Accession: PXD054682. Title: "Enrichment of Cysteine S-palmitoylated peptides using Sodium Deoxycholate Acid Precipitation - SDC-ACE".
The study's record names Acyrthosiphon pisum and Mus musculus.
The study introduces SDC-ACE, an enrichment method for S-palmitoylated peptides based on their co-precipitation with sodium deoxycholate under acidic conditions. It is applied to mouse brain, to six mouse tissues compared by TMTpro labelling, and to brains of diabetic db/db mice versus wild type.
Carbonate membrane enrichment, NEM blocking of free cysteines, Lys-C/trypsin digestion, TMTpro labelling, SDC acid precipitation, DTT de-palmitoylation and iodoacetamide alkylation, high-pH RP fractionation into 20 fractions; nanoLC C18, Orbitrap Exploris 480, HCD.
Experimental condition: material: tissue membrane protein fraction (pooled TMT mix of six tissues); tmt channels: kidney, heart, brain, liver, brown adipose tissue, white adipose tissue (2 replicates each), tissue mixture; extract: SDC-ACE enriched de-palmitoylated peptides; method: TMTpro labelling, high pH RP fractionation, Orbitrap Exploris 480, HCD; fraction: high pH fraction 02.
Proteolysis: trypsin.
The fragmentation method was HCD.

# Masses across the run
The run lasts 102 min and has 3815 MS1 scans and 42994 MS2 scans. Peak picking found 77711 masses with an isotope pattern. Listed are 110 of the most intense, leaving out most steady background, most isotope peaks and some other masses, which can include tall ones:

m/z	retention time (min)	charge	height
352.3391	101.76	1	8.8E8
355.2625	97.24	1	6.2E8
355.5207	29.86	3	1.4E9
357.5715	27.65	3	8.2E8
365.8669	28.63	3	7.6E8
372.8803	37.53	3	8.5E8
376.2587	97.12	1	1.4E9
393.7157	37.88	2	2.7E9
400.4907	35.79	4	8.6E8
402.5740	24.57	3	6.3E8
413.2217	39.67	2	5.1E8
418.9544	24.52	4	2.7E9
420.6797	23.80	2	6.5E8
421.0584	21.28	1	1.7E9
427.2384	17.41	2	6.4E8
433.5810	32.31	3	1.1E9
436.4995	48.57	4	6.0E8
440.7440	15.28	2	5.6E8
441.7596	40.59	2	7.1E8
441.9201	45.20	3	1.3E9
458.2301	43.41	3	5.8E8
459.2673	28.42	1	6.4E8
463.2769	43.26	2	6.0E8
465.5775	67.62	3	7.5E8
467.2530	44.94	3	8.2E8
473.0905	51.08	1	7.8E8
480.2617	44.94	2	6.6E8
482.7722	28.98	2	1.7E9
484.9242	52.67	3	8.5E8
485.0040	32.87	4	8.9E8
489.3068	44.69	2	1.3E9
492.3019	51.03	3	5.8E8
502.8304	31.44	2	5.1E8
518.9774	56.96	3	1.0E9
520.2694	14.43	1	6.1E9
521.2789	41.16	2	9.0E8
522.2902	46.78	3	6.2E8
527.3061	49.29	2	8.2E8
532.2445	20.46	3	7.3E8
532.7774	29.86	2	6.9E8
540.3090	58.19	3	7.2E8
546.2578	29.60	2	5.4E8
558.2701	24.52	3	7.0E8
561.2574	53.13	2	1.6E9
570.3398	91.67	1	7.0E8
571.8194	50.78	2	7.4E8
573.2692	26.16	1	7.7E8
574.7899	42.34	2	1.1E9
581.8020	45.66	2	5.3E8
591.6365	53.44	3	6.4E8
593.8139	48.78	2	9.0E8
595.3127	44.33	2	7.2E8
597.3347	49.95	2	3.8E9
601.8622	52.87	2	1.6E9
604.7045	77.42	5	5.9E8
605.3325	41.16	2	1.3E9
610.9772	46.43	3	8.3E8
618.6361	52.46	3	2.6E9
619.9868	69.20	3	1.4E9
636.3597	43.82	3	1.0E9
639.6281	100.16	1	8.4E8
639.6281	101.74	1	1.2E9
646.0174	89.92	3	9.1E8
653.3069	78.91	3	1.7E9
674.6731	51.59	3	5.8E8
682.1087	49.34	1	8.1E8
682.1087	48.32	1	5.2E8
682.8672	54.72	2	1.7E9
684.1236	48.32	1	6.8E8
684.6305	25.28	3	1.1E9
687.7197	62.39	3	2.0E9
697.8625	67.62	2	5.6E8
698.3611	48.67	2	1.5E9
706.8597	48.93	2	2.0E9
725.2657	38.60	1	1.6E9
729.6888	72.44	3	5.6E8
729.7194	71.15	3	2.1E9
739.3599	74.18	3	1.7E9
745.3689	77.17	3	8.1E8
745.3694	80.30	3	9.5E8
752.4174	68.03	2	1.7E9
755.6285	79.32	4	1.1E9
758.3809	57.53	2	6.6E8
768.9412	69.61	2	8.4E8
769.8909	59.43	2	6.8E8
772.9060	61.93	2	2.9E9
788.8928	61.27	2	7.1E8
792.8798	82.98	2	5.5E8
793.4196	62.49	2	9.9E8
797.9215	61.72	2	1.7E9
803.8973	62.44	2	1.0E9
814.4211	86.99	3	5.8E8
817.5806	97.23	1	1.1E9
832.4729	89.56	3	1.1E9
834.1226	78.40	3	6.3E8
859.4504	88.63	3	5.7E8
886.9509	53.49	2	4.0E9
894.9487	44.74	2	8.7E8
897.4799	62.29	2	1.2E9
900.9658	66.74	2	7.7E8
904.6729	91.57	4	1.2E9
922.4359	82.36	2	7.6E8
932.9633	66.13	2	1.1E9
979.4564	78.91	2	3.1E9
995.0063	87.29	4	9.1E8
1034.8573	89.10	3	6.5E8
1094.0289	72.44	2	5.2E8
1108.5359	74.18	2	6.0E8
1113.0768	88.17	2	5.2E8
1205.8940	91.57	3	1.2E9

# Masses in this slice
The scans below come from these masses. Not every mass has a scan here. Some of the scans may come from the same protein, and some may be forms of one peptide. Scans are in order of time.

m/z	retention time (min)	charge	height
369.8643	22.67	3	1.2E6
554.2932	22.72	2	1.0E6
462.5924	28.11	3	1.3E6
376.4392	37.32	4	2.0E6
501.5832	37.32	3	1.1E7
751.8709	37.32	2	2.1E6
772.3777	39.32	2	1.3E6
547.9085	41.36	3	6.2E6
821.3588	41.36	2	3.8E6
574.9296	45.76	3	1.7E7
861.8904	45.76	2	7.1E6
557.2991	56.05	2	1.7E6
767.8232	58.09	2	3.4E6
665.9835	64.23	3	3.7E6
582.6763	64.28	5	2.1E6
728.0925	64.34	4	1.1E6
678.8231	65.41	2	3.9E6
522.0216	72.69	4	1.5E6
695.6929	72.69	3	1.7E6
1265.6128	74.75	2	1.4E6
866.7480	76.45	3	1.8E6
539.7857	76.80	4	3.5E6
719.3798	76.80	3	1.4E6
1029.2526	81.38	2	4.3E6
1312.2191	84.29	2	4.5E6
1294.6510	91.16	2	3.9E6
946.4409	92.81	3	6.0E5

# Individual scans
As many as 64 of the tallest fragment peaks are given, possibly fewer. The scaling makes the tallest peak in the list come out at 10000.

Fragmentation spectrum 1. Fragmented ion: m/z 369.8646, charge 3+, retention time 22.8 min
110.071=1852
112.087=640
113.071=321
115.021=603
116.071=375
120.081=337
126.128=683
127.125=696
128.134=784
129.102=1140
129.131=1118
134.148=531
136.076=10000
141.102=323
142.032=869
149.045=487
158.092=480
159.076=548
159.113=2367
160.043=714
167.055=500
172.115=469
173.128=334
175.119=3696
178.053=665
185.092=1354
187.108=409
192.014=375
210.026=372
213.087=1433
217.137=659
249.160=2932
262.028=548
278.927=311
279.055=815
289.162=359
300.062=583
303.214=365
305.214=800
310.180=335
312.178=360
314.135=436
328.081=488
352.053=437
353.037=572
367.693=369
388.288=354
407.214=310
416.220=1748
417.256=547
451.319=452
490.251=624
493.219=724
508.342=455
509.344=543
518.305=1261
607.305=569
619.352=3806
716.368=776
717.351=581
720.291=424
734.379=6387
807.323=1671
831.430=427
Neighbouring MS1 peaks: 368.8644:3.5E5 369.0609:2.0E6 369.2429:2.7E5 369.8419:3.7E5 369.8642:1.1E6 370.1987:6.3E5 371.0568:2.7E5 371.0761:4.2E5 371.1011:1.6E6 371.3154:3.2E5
Interpreted peaks: 112.09 is imm R-NH3, 136.08 is imm Y, 158.09 is y1-NH3, 175.12 is y1, 185.09 is internal PD-CO, 213.09 is internal PD, 249.16 is a2, 303.21 is y2, 310.18 is y5 2+, 314.14 is internal PDT, 367.69 is y6 2+, 407.21 is y7-H2O 2+, 416.22 is y7 2+, 417.26 is y3, 518.31 is y4, 619.35 is y5, 716.37 is y6-H2O, 717.35 is y6-NH3, 734.38 is y6, 831.43 is y7
Sequence: LYPDTTNKR
Estimated probability: 0.99

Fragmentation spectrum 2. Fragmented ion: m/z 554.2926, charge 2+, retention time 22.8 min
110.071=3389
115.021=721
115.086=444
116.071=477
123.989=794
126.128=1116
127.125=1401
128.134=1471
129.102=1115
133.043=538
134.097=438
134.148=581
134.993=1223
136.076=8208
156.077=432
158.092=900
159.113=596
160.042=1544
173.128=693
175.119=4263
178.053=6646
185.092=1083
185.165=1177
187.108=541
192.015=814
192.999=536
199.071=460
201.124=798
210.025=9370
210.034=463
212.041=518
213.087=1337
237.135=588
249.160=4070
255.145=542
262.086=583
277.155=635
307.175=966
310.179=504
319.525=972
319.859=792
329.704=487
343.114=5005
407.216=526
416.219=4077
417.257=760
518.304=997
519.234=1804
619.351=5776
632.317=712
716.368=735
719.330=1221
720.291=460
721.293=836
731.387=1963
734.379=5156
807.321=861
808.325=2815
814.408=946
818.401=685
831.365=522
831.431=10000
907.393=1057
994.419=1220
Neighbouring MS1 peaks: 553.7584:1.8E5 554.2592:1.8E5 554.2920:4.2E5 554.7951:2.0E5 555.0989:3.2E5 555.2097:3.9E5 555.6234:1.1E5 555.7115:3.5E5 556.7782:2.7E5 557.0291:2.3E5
Same neutral mass as scan 1, in a different charge state and at about the same time. Shared peaks include that scan's y1, y3, y4, y5, y5 2+, y6, y7 and y7 2+.
Interpreted peaks: 136.08 is imm Y, 158.09 is y1-NH3, 175.12 is y1, 185.09 is internal PD-CO, 213.09 is internal PD, 249.16 is a2, 277.16 is b2, 310.18 is y5 2+, 407.22 is y7-H2O 2+, 416.22 is y7 2+, 417.26 is y3, 518.30 is y4, 619.35 is y5, 716.37 is y6-H2O, 734.38 is y6, 814.41 is y7-NH3, 831.43 is y7
Sequence: LYPDTTNKR
Estimated probability: 0.99

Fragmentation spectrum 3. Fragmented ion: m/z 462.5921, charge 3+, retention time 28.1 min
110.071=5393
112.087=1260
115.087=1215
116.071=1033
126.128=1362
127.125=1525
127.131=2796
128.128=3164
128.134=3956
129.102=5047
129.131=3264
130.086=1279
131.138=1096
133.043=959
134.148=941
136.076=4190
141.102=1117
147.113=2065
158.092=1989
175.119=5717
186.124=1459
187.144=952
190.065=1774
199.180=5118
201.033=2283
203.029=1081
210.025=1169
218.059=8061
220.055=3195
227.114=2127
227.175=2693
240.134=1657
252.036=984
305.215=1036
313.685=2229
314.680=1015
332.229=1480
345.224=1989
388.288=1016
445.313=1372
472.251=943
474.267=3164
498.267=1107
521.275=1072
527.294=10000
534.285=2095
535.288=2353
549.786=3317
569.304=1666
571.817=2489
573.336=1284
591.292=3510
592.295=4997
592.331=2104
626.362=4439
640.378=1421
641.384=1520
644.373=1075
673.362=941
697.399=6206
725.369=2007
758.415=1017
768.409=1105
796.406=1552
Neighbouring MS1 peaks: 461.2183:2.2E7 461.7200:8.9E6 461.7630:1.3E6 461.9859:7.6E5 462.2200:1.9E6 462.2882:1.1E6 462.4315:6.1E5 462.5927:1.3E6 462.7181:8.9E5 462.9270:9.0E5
Interpreted peaks: 112.09 is imm R-NH3, 158.09 is y1-NH3, 175.12 is y1, 227.11 is b2-NH3, 313.69 is y6-H2O 2+, 314.68 is b5 2+, 345.22 is y3, 472.25 is b4, 474.27 is y4, 521.28 is b9 2+, 549.79 is b10 2+, 571.82 is y10 2+, 573.34 is y5, 626.36 is y6-H2O, 644.37 is y6, 725.37 is b6-NH3, 758.42 is y7, 796.41 is b7-NH3
Sequence: SRVERNAVEGLR
Estimated probability: 0.99

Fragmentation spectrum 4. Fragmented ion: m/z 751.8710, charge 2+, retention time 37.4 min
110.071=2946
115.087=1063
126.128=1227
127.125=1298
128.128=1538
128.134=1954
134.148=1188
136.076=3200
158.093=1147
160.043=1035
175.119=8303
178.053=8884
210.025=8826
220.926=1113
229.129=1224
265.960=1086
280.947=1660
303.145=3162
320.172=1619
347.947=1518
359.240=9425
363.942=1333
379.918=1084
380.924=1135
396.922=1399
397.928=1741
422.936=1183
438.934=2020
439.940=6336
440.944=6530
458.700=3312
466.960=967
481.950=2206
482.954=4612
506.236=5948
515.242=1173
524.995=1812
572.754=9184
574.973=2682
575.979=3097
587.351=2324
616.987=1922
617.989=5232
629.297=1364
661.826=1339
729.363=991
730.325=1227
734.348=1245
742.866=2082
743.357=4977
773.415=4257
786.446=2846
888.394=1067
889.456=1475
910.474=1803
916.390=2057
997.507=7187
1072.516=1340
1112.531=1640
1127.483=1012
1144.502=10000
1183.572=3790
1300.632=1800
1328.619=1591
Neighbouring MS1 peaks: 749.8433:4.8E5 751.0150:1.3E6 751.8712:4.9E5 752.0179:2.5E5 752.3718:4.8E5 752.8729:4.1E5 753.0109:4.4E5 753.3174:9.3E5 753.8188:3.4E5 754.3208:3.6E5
Interpreted peaks: 110.07 is imm H, 136.08 is imm Y, 158.09 is y1-NH3, 175.12 is y1, 229.13 is y2-NH3, 303.15 is b2-NH3, 320.17 is b2, 359.24 is y3, 458.70 is b8 2+, 506.24 is b4, 515.24 is b9 2+, 572.75 is b10 2+, 587.35 is y5, 629.30 is b11 2+, 661.83 is y12-NH3 2+, 730.33 is b6, 742.87 is precursor-H2O 2+, 743.36 is precursor-NH3 2+, 773.42 is y7, 888.39 is a8, 910.47 is y8, 916.39 is b8, 997.51 is y9, 1112.53 is y10, 1127.48 is b10-NH3, 1144.50 is b10, 1183.57 is y11, 1300.63 is a12, 1328.62 is b12
Sequence: YRADSHGELDLAR
Estimated probability: 0.99

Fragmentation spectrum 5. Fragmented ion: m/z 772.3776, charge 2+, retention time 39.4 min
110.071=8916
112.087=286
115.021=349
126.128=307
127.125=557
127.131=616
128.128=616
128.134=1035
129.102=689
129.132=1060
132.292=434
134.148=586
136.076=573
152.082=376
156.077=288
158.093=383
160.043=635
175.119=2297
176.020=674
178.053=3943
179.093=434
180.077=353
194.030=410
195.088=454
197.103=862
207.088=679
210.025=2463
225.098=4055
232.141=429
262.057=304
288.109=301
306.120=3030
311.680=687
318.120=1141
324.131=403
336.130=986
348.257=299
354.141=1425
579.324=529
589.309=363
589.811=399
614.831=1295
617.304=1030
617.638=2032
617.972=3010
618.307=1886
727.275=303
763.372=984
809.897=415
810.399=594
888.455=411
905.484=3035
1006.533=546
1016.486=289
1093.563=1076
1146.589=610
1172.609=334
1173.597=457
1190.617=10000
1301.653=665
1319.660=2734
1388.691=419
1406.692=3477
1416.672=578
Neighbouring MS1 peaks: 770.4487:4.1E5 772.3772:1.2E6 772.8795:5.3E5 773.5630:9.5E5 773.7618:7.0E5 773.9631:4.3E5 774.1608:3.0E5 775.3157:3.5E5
Interpreted peaks: 110.07 is imm H, 112.09 is imm R-NH3, 136.08 is imm Y, 158.09 is y1-NH3, 175.12 is y1, 197.10 is a2, 207.09 is b2-H2O, 225.10 is b2, 336.13 is b3-H2O, 354.14 is b3, 579.32 is y5, 763.37 is precursor-H2O 2+, 888.46 is y8-NH3, 905.48 is y8, 1006.53 is y9, 1093.56 is y10, 1172.61 is y11-H2O, 1173.60 is y11-NH3, 1190.62 is y11, 1301.65 is y12-H2O, 1319.66 is y12, 1388.69 is y13-H2O, 1406.69 is y13
Sequence: HSEPSTPTQYGALR
Estimated probability: 0.99

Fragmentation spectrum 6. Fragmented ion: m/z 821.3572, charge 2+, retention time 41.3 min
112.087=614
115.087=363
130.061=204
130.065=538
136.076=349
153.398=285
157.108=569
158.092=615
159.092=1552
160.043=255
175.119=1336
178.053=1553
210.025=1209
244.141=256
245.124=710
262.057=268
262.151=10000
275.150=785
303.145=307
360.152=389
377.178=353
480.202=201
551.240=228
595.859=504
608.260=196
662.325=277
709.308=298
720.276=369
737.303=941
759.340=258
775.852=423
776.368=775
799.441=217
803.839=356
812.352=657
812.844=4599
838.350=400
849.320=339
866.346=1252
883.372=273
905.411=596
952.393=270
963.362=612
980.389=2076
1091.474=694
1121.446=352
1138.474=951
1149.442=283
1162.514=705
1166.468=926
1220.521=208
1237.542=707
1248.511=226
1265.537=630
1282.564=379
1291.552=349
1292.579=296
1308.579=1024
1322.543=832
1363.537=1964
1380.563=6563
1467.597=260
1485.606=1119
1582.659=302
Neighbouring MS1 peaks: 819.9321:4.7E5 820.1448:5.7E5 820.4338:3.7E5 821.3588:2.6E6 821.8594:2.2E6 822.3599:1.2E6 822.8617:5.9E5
Interpreted peaks: 112.09 is imm R-NH3, 136.08 is imm Y, 157.11 is y1-H2O, 158.09 is y1-NH3, 159.09 is imm W, 175.12 is y1, 244.14 is y2-H2O, 245.12 is y2-NH3, 262.15 is y2, 303.15 is b2-NH3, 360.15 is y3-NH3, 377.18 is y3, 480.20 is b3, 551.24 is b4, 608.26 is b5, 662.33 is y5, 709.31 is a6, 720.28 is b6-NH3, 737.30 is b6, 759.34 is y6-NH3, 776.37 is y6, 812.35 is precursor-H2O 2+, 812.84 is precursor-NH3 2+, 838.35 is a7, 849.32 is b7-NH3, 866.35 is b7, 905.41 is y7, 952.39 is a8, 963.36 is b8-NH3, 980.39 is b8, 1091.47 is y9, 1138.47 is a9, 1149.44 is b9-NH3, 1162.51 is y10, 1166.47 is b9, 1237.54 is a10, 1248.51 is b10-NH3, 1265.54 is b10, 1322.54 is y11, 1363.54 is b11-NH3, 1380.56 is b11, 1467.60 is b12, 1485.61 is y12
Sequence: RYC(cam)AGEENWVDSR
Estimated probability: 0.99

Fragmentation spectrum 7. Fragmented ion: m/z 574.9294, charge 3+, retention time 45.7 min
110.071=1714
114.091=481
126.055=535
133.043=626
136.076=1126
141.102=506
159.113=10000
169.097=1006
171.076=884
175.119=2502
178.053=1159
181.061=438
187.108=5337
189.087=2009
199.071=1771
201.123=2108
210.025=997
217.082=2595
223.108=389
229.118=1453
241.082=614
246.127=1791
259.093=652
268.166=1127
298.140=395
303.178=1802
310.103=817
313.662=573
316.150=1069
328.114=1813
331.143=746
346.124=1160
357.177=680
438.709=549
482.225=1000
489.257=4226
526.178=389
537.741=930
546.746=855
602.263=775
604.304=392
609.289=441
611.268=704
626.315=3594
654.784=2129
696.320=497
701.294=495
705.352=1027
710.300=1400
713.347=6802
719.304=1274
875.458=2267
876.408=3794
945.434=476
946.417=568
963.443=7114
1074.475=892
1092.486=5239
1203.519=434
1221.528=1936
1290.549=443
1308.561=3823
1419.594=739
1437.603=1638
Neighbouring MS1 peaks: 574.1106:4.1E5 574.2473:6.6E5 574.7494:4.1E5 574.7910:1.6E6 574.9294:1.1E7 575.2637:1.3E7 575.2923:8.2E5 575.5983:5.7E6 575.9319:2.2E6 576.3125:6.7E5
Interpreted peaks: 110.07 is imm H, 136.08 is imm Y, 159.11 is a2, 169.10 is b2-H2O, 175.12 is y1, 187.11 is b2, 189.09 is internal ES-CO, 199.07 is internal ES-H2O, 201.12 is internal VE-CO, 217.08 is internal ES, 229.12 is internal VE, 241.08 is internal EE-H2O, 259.09 is internal EE, 268.17 is b3-H2O, 298.14 is internal SVE-H2O, 303.18 is y2, 313.66 is y4 2+, 316.15 is internal SVE, 328.11 is internal ESE-H2O, 346.12 is internal ESE, 357.18 is y5 2+, 438.71 is y6 2+, 482.23 is y7 2+, 489.26 is y3, 537.74 is y8-H2O 2+, 546.75 is y8 2+, 602.26 is y9-H2O 2+, 609.29 is y4-NH3, 611.27 is y9 2+, 626.32 is y4, 654.78 is y10 2+, 696.32 is y5-NH3, 710.30 is y11-H2O 2+, 713.35 is y5, 719.30 is y11 2+, 876.41 is y6, 945.43 is y7-H2O, 946.42 is y7-NH3, 963.44 is y7, 1074.48 is y8-H2O, 1092.49 is y8, 1203.52 is y9-H2O, 1221.53 is y9, 1290.55 is y10-H2O, 1308.56 is y10, 1419.59 is y11-H2O, 1437.60 is y11
Sequence: VSVESEESYSHWQR
Estimated probability: 0.99

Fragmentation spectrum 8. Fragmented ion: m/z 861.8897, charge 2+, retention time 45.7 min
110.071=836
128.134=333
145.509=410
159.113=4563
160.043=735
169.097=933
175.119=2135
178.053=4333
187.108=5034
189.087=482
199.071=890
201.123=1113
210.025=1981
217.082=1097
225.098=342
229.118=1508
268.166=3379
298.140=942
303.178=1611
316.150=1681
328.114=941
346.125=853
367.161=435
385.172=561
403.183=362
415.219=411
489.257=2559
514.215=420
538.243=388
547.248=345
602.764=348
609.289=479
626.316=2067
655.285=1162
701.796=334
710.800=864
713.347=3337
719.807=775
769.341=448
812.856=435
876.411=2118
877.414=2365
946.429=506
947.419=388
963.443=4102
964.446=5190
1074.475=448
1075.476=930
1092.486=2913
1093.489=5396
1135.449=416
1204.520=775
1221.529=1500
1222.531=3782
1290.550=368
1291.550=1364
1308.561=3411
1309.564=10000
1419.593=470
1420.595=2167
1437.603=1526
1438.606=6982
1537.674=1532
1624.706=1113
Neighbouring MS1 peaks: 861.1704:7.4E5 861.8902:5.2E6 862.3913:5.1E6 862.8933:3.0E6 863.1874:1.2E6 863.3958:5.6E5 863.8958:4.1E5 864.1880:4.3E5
Same neutral mass as scan 7, in a different charge state and at about the same time. Recurring here: that scan's y4, y5, y6, y7, y8, y9, y10 and y11.
Interpreted peaks: 110.07 is imm H, 159.11 is a2, 169.10 is b2-H2O, 175.12 is y1, 187.11 is b2, 189.09 is internal ES-CO, 199.07 is internal ES-H2O, 201.12 is internal VE-CO, 217.08 is internal ES, 225.10 is internal SH, 229.12 is internal VE, 268.17 is b3-H2O, 298.14 is internal SVE-H2O, 303.18 is y2, 316.15 is internal SVE, 328.11 is internal ESE-H2O, 346.13 is internal ESE, 403.18 is internal SVES, 415.22 is b4, 489.26 is y3, 609.29 is y4-NH3, 626.32 is y4, 701.80 is b12-H2O 2+, 710.80 is b12 2+, 713.35 is y5, 876.41 is y6, 877.41 is y6 isotope, 963.44 is y7, 1074.48 is y8-H2O, 1092.49 is y8, 1221.53 is y9, 1290.55 is y10-H2O, 1308.56 is y10, 1419.59 is y11-H2O, 1420.60 is b12, 1437.60 is y11
Sequence: VSVESEESYSHWQR
Estimated probability: 0.99

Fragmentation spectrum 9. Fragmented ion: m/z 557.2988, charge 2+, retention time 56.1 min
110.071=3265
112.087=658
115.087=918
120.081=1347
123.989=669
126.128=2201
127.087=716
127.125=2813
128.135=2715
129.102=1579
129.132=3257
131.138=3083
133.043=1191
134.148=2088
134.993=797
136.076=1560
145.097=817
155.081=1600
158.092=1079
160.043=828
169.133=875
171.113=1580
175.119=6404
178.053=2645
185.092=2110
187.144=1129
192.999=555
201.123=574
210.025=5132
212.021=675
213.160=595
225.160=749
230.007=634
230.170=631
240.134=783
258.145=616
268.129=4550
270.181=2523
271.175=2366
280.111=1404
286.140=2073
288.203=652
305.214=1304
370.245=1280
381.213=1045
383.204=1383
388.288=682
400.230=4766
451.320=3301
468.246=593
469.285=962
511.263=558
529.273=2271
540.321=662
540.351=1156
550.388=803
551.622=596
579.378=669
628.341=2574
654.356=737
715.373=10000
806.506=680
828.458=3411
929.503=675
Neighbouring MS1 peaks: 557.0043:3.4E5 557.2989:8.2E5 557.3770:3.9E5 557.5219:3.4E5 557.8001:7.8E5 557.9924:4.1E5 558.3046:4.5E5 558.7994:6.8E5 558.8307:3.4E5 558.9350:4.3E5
Interpreted peaks: 112.09 is imm R-NH3, 158.09 is y1-NH3, 175.12 is y1, 185.09 is b2, 258.15 is a3, 268.13 is b3-H2O, 286.14 is b3, 381.21 is b4-H2O, 383.20 is y4-NH3, 400.23 is y4, 468.25 is b5-H2O, 511.26 is y5-H2O, 529.27 is y5, 628.34 is y6, 715.37 is y7, 828.46 is y8, 929.50 is y9
Sequence: (ac)-AATLSVEPAGR
Estimated probability: 0.99

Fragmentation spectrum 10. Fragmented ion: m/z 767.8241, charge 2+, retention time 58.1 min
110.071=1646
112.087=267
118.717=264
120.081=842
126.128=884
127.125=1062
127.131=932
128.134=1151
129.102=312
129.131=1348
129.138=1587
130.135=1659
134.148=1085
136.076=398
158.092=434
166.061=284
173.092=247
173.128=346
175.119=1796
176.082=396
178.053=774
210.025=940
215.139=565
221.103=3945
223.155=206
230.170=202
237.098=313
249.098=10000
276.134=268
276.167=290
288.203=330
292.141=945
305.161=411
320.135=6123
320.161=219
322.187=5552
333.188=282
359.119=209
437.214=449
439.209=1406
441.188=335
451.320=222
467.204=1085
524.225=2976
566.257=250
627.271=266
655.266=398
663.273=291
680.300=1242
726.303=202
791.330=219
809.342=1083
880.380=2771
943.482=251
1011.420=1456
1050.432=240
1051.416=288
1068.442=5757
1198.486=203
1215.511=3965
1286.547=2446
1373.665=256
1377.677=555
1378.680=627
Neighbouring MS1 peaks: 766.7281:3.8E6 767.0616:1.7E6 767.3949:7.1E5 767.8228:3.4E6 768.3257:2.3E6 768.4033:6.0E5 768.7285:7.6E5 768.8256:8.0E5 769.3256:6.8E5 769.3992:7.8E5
Interpreted peaks: 110.07 is imm H, 112.09 is imm R-NH3, 120.08 is imm F, 158.09 is y1-NH3, 175.12 is y1, 221.10 is a2, 249.10 is b2, 276.13 is internal AFG, 292.14 is a3, 305.16 is y2-NH3, 320.14 is b3, 322.19 is y2, 359.12 is internal NED, 437.21 is y3, 439.21 is a4, 467.20 is b4, 524.23 is b5, 566.26 is y4, 627.27 is a6, 655.27 is b6, 663.27 is y5-NH3, 680.30 is y5, 726.30 is b7, 791.33 is y6-H2O, 809.34 is y6, 880.38 is y7, 1011.42 is y8, 1050.43 is y9-H2O, 1051.42 is y9-NH3, 1068.44 is y9, 1198.49 is y10-NH3, 1215.51 is y10, 1286.55 is y11
Sequence: (pyro)-QHAFGMAENEDFR
Estimated probability: 0.99

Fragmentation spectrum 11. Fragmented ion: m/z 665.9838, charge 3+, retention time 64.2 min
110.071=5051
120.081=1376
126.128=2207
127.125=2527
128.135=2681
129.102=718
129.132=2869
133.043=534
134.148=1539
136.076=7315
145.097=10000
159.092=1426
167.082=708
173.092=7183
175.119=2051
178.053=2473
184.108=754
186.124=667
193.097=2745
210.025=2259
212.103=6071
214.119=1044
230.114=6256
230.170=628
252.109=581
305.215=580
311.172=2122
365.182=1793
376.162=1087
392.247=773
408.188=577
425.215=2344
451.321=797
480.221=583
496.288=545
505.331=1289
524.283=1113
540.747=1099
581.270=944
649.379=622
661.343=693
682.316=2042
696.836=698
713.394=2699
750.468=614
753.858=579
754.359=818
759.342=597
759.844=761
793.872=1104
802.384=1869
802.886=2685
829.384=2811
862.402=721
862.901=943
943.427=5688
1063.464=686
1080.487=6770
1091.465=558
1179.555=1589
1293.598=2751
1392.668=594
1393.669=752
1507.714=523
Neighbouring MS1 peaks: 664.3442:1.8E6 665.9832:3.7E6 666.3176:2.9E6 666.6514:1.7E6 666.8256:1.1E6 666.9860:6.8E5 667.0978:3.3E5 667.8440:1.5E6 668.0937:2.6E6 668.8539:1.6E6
Interpreted peaks: 110.07 is imm H, 120.08 is imm F, 136.08 is imm Y, 145.10 is a2, 159.09 is imm W, 173.09 is b2, 175.12 is y1, 186.12 is internal NV-CO, 212.10 is b3-H2O, 214.12 is internal NV, 230.11 is b3, 252.11 is internal HN, 311.17 is internal PNV, 376.16 is y2-NH3, 425.22 is internal PNVN, 480.22 is y3, 524.28 is internal PNVNV, 540.75 is y8 2+, 581.27 is y4, 661.34 is internal PNVNVH, 682.32 is y5, 696.84 is y11 2+, 753.86 is y12 2+, 754.36 is y12 2+ isotope, 793.87 is b15-NH3 2+, 802.38 is b15 2+, 802.89 is b15 2+ isotope, 829.38 is y6, 943.43 is y7, 1063.46 is y8-NH3, 1080.49 is y8, 1179.56 is y9, 1293.60 is y10, 1392.67 is y11, 1393.67 is y11 isotope
Sequence: TAGYPNVNVHNFTTSW(diox)R
Estimated probability: 0.90

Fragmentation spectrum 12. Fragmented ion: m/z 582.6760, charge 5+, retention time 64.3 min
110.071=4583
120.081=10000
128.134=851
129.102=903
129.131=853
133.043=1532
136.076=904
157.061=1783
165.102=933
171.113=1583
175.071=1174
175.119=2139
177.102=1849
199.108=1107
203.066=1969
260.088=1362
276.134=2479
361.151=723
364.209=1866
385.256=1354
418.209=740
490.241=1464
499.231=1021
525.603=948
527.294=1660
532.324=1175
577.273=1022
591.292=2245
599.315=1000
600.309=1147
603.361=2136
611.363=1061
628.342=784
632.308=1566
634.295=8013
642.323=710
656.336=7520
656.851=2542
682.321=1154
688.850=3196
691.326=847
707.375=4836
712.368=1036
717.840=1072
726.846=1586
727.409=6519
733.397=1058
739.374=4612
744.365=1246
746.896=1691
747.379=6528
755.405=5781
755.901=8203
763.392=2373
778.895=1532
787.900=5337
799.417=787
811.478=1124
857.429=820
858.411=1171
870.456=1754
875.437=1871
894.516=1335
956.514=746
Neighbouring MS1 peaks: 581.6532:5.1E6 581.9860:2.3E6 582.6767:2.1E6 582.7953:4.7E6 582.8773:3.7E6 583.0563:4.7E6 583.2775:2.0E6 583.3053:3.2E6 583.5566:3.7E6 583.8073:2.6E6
Interpreted peaks: 110.07 is imm H, 120.08 is imm F, 133.04 is imm C(cam), 136.08 is imm Y, 175.07 is a2, 175.12 is y1, 203.07 is b2, 260.09 is b3, 611.36 is y5, 811.48 is y7, 894.52 is y8-CH4SO
Sequence: SDGFPTYHLAC(cam)VVDDHHM(ox)SISHVLR
Estimated probability: 0.60

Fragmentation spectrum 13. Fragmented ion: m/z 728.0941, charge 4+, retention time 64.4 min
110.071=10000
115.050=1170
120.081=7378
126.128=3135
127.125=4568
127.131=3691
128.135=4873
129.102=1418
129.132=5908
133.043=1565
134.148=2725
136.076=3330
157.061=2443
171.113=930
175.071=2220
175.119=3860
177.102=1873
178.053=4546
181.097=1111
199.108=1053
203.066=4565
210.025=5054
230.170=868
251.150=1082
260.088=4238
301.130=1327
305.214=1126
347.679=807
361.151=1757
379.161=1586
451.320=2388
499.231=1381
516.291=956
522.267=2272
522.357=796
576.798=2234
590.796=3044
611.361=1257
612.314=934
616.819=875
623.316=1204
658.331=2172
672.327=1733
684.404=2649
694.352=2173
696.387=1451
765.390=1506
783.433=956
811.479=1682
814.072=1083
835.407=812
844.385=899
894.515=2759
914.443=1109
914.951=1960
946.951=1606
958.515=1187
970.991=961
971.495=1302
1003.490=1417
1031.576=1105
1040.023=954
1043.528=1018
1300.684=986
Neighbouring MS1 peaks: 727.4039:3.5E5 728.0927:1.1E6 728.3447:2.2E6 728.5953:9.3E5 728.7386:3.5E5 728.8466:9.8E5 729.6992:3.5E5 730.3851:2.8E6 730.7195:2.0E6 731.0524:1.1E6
Interpreted peaks: 110.07 is imm H, 120.08 is imm F, 133.04 is imm C(cam), 136.08 is imm Y, 175.07 is a2, 175.12 is y1, 203.07 is b2, 260.09 is b3, 499.23 is internal PTYH, 611.36 is y5, 612.31 is internal PTYHL, 616.82 is y10 2+, 811.48 is y7, 894.52 is y8-CH4SO, 958.52 is y8, 1031.58 is y9-CH4SO
Sequence: SDGFPTYHLAC(cam)VVDDHHM(ox)SISHVLR
Estimated probability: 0.90

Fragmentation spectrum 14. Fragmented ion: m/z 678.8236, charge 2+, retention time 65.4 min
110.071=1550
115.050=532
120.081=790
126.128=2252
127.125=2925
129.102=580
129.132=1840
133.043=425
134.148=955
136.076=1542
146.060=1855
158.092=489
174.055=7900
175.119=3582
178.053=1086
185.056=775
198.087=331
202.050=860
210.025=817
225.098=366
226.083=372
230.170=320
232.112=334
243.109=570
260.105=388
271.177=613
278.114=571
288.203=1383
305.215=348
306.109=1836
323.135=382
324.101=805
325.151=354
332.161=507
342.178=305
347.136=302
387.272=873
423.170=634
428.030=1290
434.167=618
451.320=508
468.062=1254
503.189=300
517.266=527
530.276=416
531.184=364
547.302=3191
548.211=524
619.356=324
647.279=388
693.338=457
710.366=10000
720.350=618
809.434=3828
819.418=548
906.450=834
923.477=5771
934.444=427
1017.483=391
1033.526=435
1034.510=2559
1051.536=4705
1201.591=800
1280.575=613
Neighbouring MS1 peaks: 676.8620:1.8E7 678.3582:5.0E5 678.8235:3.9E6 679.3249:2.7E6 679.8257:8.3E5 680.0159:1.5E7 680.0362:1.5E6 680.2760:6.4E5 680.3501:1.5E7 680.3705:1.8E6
Interpreted peaks: 133.04 is imm C(cam), 136.08 is imm Y, 158.09 is y1-NH3, 175.12 is y1, 232.11 is internal C(cam)V-CO, 243.11 is internal QN, 260.11 is internal C(cam)V, 271.18 is y2-NH3, 278.11 is a2, 288.20 is y2, 306.11 is b2, 324.10 is internal YC(cam), 342.18 is internal QNV, 347.14 is internal W(diox)Q, 387.27 is y3, 423.17 is internal VYC(cam), 434.17 is b3, 530.28 is y4-NH3, 531.18 is b4-NH3, 547.30 is y4, 548.21 is b4, 647.28 is b5, 693.34 is y5-NH3, 710.37 is y5, 809.43 is y6, 906.45 is y7-NH3, 923.48 is y7, 1034.51 is y8-NH3, 1051.54 is y8
Sequence: SW(diox)QNVYC(cam)VLR
Estimated probability: 0.90

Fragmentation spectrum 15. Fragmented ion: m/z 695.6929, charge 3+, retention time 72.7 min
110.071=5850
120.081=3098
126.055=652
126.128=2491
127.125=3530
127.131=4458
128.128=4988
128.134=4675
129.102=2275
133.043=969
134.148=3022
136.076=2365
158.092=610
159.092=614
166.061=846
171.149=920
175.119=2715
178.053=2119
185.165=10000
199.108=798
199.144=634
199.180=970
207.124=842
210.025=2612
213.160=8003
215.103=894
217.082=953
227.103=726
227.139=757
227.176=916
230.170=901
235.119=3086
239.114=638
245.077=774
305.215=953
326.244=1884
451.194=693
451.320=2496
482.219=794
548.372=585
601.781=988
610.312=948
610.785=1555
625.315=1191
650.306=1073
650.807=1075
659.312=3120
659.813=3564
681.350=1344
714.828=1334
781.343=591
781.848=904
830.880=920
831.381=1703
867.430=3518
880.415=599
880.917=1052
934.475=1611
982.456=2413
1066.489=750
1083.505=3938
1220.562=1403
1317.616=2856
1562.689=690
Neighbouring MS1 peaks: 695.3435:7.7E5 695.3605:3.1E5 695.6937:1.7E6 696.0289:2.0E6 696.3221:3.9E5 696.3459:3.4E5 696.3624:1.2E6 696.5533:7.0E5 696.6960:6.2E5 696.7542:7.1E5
Interpreted peaks: 110.07 is imm H, 120.08 is imm F, 133.04 is imm C(cam), 158.09 is y1-NH3, 159.09 is imm W, 171.15 is internal VV-CO, 175.12 is y1, 185.17 is a2, 199.11 is internal EP-CO, 199.14 is internal VV, 199.18 is internal LL-CO, 207.12 is internal PH-CO, 213.16 is b2, 215.10 is internal VD, 217.08 is internal TD, 227.10 is internal EP, 227.18 is internal LL, 235.12 is internal PH, 239.11 is internal HT, 245.08 is internal DE, 326.24 is b3, 451.19 is internal PHTD, 482.22 is y3, 601.78 is y9-H2O 2+, 610.31 is y4, 610.79 is y9 2+, 650.31 is y10-H2O 2+, 650.81 is y10-H2O 2+ isotope, 659.31 is y10 2+, 659.81 is y10 2+ isotope, 681.35 is y5, 714.83 is y11-H2O 2+, 781.34 is y12 2+, 781.85 is y12 2+ isotope, 830.88 is y13 2+, 831.38 is y13 2+ isotope, 867.43 is y6, 880.42 is y14 2+, 880.92 is y14 2+ isotope, 982.46 is y7, 1083.51 is y8, 1220.56 is y9, 1317.62 is y10
Sequence: VLLVVDEPHTDWAKC(cam)FR
Estimated probability: 0.99

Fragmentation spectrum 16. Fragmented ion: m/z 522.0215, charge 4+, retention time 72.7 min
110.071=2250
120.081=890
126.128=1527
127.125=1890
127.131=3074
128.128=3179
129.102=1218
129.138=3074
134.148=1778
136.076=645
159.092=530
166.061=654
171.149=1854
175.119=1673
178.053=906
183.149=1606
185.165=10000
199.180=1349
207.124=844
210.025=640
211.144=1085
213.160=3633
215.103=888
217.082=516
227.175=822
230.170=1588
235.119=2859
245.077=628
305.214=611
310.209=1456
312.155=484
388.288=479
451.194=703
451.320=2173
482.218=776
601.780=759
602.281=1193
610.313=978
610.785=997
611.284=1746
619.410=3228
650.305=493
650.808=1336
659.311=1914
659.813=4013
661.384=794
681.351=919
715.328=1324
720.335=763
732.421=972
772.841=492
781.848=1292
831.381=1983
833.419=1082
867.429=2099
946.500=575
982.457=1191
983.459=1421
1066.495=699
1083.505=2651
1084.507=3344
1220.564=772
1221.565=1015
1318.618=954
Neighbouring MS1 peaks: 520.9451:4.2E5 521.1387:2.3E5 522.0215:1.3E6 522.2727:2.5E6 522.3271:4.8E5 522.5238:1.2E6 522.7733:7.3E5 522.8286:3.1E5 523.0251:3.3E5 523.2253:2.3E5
Same neutral mass as scan 15, in a different charge state and at about the same time. Recurring here: that scan's y4, y5, y6, y7, y8, y9, y9 2+ and y10 2+.
Interpreted peaks: 110.07 is imm H, 120.08 is imm F, 159.09 is imm W, 175.12 is y1, 185.17 is a2, 213.16 is b2, 451.19 is internal PHTD, 482.22 is y3, 601.78 is y9-H2O 2+, 610.31 is y4, 610.79 is y9 2+, 650.31 is y10-H2O 2+, 659.31 is y10 2+, 681.35 is y5, 867.43 is y6, 982.46 is y7, 983.46 is y7 isotope, 1083.51 is y8, 1084.51 is y8 isotope, 1220.56 is y9, 1221.57 is y9 isotope
Sequence: VLLVVDEPHTDWAKC(cam)FR
Estimated probability: 0.99

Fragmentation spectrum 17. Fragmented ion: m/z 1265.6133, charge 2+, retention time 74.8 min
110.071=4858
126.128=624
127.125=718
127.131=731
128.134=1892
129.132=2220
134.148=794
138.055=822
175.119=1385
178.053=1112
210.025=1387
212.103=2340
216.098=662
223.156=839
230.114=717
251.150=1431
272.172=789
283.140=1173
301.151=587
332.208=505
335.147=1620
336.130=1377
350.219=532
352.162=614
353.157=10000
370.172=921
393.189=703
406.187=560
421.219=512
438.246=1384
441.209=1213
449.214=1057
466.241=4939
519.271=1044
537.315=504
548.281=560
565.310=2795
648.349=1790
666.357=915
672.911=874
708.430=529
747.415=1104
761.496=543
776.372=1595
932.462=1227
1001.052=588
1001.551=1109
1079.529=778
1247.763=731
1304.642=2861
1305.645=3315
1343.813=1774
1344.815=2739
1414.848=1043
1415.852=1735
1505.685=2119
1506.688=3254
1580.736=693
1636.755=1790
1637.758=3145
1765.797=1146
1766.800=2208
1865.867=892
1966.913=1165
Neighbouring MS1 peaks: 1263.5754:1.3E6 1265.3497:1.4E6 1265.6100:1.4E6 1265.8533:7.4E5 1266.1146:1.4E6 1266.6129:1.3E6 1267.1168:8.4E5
Interpreted peaks: 110.07 is imm H, 175.12 is y1, 216.10 is b2, 223.16 is internal HL-CO, 251.15 is internal HL, 335.15 is b3-H2O, 336.13 is b3-NH3, 350.22 is internal HLV, 353.16 is b3, 406.19 is y3, 438.25 is a4, 449.21 is b4-NH3, 466.24 is b4, 519.27 is y4, 537.32 is a5, 548.28 is b5-NH3, 565.31 is b5, 648.35 is b6-H2O, 666.36 is b6, 747.42 is b7-H2O, 776.37 is y7, 932.46 is y9, 1079.53 is y10, 1304.64 is y12, 1305.65 is y12 isotope, 1505.69 is y13-NH3, 1506.69 is y13-NH3 isotope, 1580.74 is b14-H2O, 1636.76 is y15, 1637.76 is b15-H2O, 1765.80 is y16, 1766.80 is y16 isotope, 1865.87 is b18-NH3
Sequence: TNHLVTVEGGW(diox)PQFGVGAEIC(cam)AR
Estimated probability: 0.85

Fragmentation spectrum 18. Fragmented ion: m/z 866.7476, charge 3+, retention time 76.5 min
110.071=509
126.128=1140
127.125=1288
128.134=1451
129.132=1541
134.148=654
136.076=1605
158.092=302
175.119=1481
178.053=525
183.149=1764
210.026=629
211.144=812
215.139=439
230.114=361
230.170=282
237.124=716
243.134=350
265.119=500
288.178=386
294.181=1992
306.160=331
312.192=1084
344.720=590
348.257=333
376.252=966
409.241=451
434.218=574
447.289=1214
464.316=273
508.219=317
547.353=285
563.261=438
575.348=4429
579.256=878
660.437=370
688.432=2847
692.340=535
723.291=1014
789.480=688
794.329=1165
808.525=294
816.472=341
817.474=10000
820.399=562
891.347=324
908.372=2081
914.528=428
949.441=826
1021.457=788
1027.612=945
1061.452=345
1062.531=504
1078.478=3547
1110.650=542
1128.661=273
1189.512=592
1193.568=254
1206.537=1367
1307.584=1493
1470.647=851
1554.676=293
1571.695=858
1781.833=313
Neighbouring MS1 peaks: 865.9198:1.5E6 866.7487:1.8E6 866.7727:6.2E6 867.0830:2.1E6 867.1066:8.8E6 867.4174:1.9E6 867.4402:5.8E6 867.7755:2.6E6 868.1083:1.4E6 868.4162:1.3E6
Interpreted peaks: 158.09 is y1-NH3, 175.12 is y1, 508.22 is y4, 579.26 is y5, 692.34 is y6, 820.40 is y7, 949.44 is y8, 1062.53 is y9, 1193.57 is y10
Sequence: TSISGNWKTNTGSAMLEQIAMSDR
Estimated probability: 0.90

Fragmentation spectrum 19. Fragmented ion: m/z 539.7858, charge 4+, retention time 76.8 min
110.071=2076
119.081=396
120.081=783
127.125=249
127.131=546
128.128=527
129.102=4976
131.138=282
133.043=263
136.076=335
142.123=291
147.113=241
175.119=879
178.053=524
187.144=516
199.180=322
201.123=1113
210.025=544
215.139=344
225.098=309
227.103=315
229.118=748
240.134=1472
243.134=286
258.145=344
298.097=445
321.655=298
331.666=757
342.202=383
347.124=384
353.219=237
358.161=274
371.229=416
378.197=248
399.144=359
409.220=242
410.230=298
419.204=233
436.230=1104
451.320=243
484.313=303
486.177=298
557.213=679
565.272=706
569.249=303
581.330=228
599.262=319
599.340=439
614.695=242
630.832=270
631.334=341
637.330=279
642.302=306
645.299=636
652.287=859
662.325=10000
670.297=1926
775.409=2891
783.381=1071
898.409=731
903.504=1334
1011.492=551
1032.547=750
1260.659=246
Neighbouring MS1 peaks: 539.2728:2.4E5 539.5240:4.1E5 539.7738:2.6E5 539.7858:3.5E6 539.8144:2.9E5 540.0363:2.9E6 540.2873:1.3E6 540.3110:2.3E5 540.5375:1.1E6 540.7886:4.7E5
Interpreted peaks: 110.07 is imm H, 120.08 is imm F, 133.04 is imm C(cam), 175.12 is y1, 187.14 is a2, 201.12 is internal LD-CO, 215.14 is b2, 225.10 is internal HS, 227.10 is internal PE, 229.12 is internal LD, 240.13 is internal EK-H2O, 243.13 is internal LE, 258.15 is internal EK, 298.10 is internal C(cam)H, 331.67 is y5 2+, 342.20 is internal LLD, 353.22 is internal LEK-H2O, 358.16 is internal DLE, 371.23 is internal LEK, 399.14 is internal TC(cam)H, 409.22 is internal HSAL, 419.20 is y3-NH3, 436.23 is y3, 484.31 is internal LEKL, 486.18 is internal TC(cam)HS, 565.27 is y4, 599.26 is b5, 630.83 is y10 2+, 631.33 is y10 2+ isotope, 642.30 is a6, 645.30 is y5-NH3, 652.29 is b6-H2O, 662.33 is y5, 670.30 is b6, 775.41 is y6, 783.38 is b7, 903.50 is y7, 1011.49 is b9, 1032.55 is y8, 1260.66 is y10
Sequence: ITC(cam)HSALLDLEKLPEFNR
Estimated probability: 0.99

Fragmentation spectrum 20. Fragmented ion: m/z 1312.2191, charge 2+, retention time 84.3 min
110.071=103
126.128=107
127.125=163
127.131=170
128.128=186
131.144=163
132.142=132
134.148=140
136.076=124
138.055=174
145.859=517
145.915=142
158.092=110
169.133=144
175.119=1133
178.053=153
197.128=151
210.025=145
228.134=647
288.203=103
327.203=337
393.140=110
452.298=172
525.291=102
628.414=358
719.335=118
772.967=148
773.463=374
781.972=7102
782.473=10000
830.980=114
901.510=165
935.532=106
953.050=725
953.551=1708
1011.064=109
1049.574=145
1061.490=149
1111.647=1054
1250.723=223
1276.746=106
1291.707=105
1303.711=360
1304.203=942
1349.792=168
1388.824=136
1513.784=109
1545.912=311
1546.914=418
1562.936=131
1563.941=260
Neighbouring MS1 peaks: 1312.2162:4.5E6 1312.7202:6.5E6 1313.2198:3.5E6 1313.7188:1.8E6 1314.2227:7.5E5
Interpreted peaks: 136.08 is imm Y, 158.09 is y1-NH3, 169.13 is internal PV-CO, 175.12 is y1, 197.13 is internal PV, 228.13 is b2, 288.20 is y2, 327.20 is b3, 393.14 is internal YND, 452.30 is internal PVVR, 628.41 is y5, 719.34 is b6, 772.97 is y14-H2O 2+, 773.46 is y14-NH3 2+, 781.97 is y14 2+, 782.47 is y14 2+ isotope, 830.98 is y15-NH3 2+, 901.51 is y8, 953.05 is y17 2+, 1061.49 is b9, 1111.65 is y10, 1250.72 is y11-NH3, 1303.71 is precursor-NH3 2+, 1304.20 is precursor-NH3 2+ isotope, 1349.79 is y12-NH3, 1545.91 is y14-NH3, 1546.91 is y14-NH3 isotope, 1562.94 is y14
Sequence: INVYNDLNDPVVRPLGSENLLLR
Estimated probability: 0.90

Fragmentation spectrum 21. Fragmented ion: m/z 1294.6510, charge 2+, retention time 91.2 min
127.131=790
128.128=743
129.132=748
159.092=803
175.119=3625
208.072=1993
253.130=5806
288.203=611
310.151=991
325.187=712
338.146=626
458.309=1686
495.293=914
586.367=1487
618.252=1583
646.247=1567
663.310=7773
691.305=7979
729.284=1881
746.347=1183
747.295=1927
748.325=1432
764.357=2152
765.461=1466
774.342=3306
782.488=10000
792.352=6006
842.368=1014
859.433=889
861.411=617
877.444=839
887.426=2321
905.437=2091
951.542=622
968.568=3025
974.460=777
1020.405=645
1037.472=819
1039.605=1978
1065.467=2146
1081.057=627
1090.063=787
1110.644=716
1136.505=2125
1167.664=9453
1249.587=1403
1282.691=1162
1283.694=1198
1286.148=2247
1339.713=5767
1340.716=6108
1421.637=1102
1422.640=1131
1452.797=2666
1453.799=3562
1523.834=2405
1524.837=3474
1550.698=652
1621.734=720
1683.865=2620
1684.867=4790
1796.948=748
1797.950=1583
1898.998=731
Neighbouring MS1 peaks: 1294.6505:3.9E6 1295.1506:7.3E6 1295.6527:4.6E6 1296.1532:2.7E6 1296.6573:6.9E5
Interpreted peaks: no ion series assigned
Sequence: not identified

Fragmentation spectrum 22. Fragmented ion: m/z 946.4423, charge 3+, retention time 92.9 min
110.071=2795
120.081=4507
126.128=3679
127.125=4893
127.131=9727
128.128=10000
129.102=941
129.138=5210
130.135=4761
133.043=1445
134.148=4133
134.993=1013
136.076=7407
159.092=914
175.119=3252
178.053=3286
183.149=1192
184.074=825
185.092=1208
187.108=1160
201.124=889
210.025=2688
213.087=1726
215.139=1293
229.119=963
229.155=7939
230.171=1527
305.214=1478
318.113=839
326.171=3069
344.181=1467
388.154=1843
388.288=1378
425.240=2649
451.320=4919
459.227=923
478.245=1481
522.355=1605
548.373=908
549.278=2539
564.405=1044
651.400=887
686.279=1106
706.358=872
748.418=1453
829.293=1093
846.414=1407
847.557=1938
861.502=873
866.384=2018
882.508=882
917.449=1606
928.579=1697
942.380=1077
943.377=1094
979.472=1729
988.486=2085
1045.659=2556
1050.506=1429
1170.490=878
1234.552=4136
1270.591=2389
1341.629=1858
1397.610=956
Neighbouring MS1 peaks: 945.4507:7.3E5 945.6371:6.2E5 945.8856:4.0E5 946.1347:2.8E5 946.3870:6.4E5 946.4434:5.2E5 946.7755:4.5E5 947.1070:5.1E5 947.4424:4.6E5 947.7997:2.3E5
Interpreted peaks: 133.04 is imm C(cam), 136.08 is imm Y, 175.12 is y1, 318.11 is internal AMD, 459.23 is b9 2+, 478.25 is y4, 549.28 is b5, 706.36 is y6, 846.41 is b8, 866.38 is y7, 917.45 is b9, 979.47 is y8, 988.49 is b10, 1050.51 is y9, 1234.55 is b12, 1270.59 is y11, 1341.63 is y12, 1397.61 is b13
Sequence: RGEAIPEAAAMDYVAGYALC(cam)LDMTAR and a sodium ion in place of a proton (+21.982 Da), position not fixed by the fragments
Estimated probability: 0.90

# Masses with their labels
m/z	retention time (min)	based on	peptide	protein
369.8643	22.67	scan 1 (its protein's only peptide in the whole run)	LYPDTTNKR	Clrn3 (rests on one peptide)
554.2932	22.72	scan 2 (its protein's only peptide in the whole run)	LYPDTTNKR	Clrn3 (rests on one peptide)
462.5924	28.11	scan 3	SRVERNAVEGLR	Atp11a
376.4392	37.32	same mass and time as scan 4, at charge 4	YRADSHGELDLAR	Acot6 (or a close relative)
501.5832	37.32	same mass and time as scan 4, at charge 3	YRADSHGELDLAR	Acot6 (or a close relative)
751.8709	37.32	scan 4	YRADSHGELDLAR	Acot6 (or a close relative)
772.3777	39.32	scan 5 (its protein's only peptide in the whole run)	HSEPSTPTQYGALR	Dlgap2 (rests on one peptide)
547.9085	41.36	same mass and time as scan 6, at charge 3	RYC(cam)AGEENWVDSR	Atp11a
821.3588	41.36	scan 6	RYC(cam)AGEENWVDSR	Atp11a
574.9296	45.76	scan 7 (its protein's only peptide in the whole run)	VSVESEESYSHWQR	Suox (rests on one peptide)
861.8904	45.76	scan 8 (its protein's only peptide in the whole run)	VSVESEESYSHWQR	Suox (rests on one peptide)
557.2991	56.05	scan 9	(ac)-AATLSVEPAGR	Acot6
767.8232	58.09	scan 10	(pyro)-QHAFGMAENEDFR	Syn2
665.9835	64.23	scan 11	TAGYPNVNVHNFTTSW(diox)R	Sptbn2
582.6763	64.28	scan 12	SDGFPTYHLAC(cam)VVDDHHM(ox)SISHVLR (uncertain)	Ears2, if the peptide is right
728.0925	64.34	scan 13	SDGFPTYHLAC(cam)VVDDHHM(ox)SISHVLR	Ears2
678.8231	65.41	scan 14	SW(diox)QNVYC(cam)VLR	Sptbn2
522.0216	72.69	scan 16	VLLVVDEPHTDWAKC(cam)FR	Syn2
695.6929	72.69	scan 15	VLLVVDEPHTDWAKC(cam)FR	Syn2
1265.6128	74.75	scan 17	TNHLVTVEGGW(diox)PQFGVGAEIC(cam)AR	Pdhb
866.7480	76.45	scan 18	TSISGNWKTNTGSAMLEQIAMSDR	Syn2
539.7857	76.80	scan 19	ITC(cam)HSALLDLEKLPEFNR	Ears2
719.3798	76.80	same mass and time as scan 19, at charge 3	ITC(cam)HSALLDLEKLPEFNR	Ears2
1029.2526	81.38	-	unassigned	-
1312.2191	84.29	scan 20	INVYNDLNDPVVRPLGSENLLLR	Atp11a
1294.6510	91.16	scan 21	unassigned	-
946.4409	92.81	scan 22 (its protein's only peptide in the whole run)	RGEAIPEAAAMDYVAGYALC(cam)LDMTAR and a sodium ion in place of a proton (+21.982 Da), position not fixed by the fragments	Fahd1 (rests on one peptide)

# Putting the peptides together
- Scans 3, 6 and 20: 3 peptides of Phospholipid-transporting ATPase IH (Atp11a, P98197). These scans cover residues 12-24, 230-252 and 598-609 of its 1187 residues.
- Scans 4 and 9: 2 peptides of Acyl-coenzyme A thioesterase 6 (Acot6, Q32Q92). These scans cover residues 2-12 and 52-64 of its 419 residues. 1 of the peptides could also come from a close relative.
- Scans 10, 15, 16 and 18: 3 peptides of Synapsin-2 (Syn2, Q64332). These scans cover residues 116-132, 188-200 and 330-353 of its 586 residues.
- Scans 11 and 14: 2 peptides of Spectrin beta chain (Sptbn2, Q68FG2). These scans cover residues 190-206 and 2242-2251 of its 2388 residues.
- Scans 13 and 19: 2 peptides of Nondiscriminating glutamyl-tRNA synthetase EARS2, mitochondrial (Ears2, Q9CXJ1). These scans cover residues 222-246 and 339-356 of its 523 residues. Scan 12 may belong here too.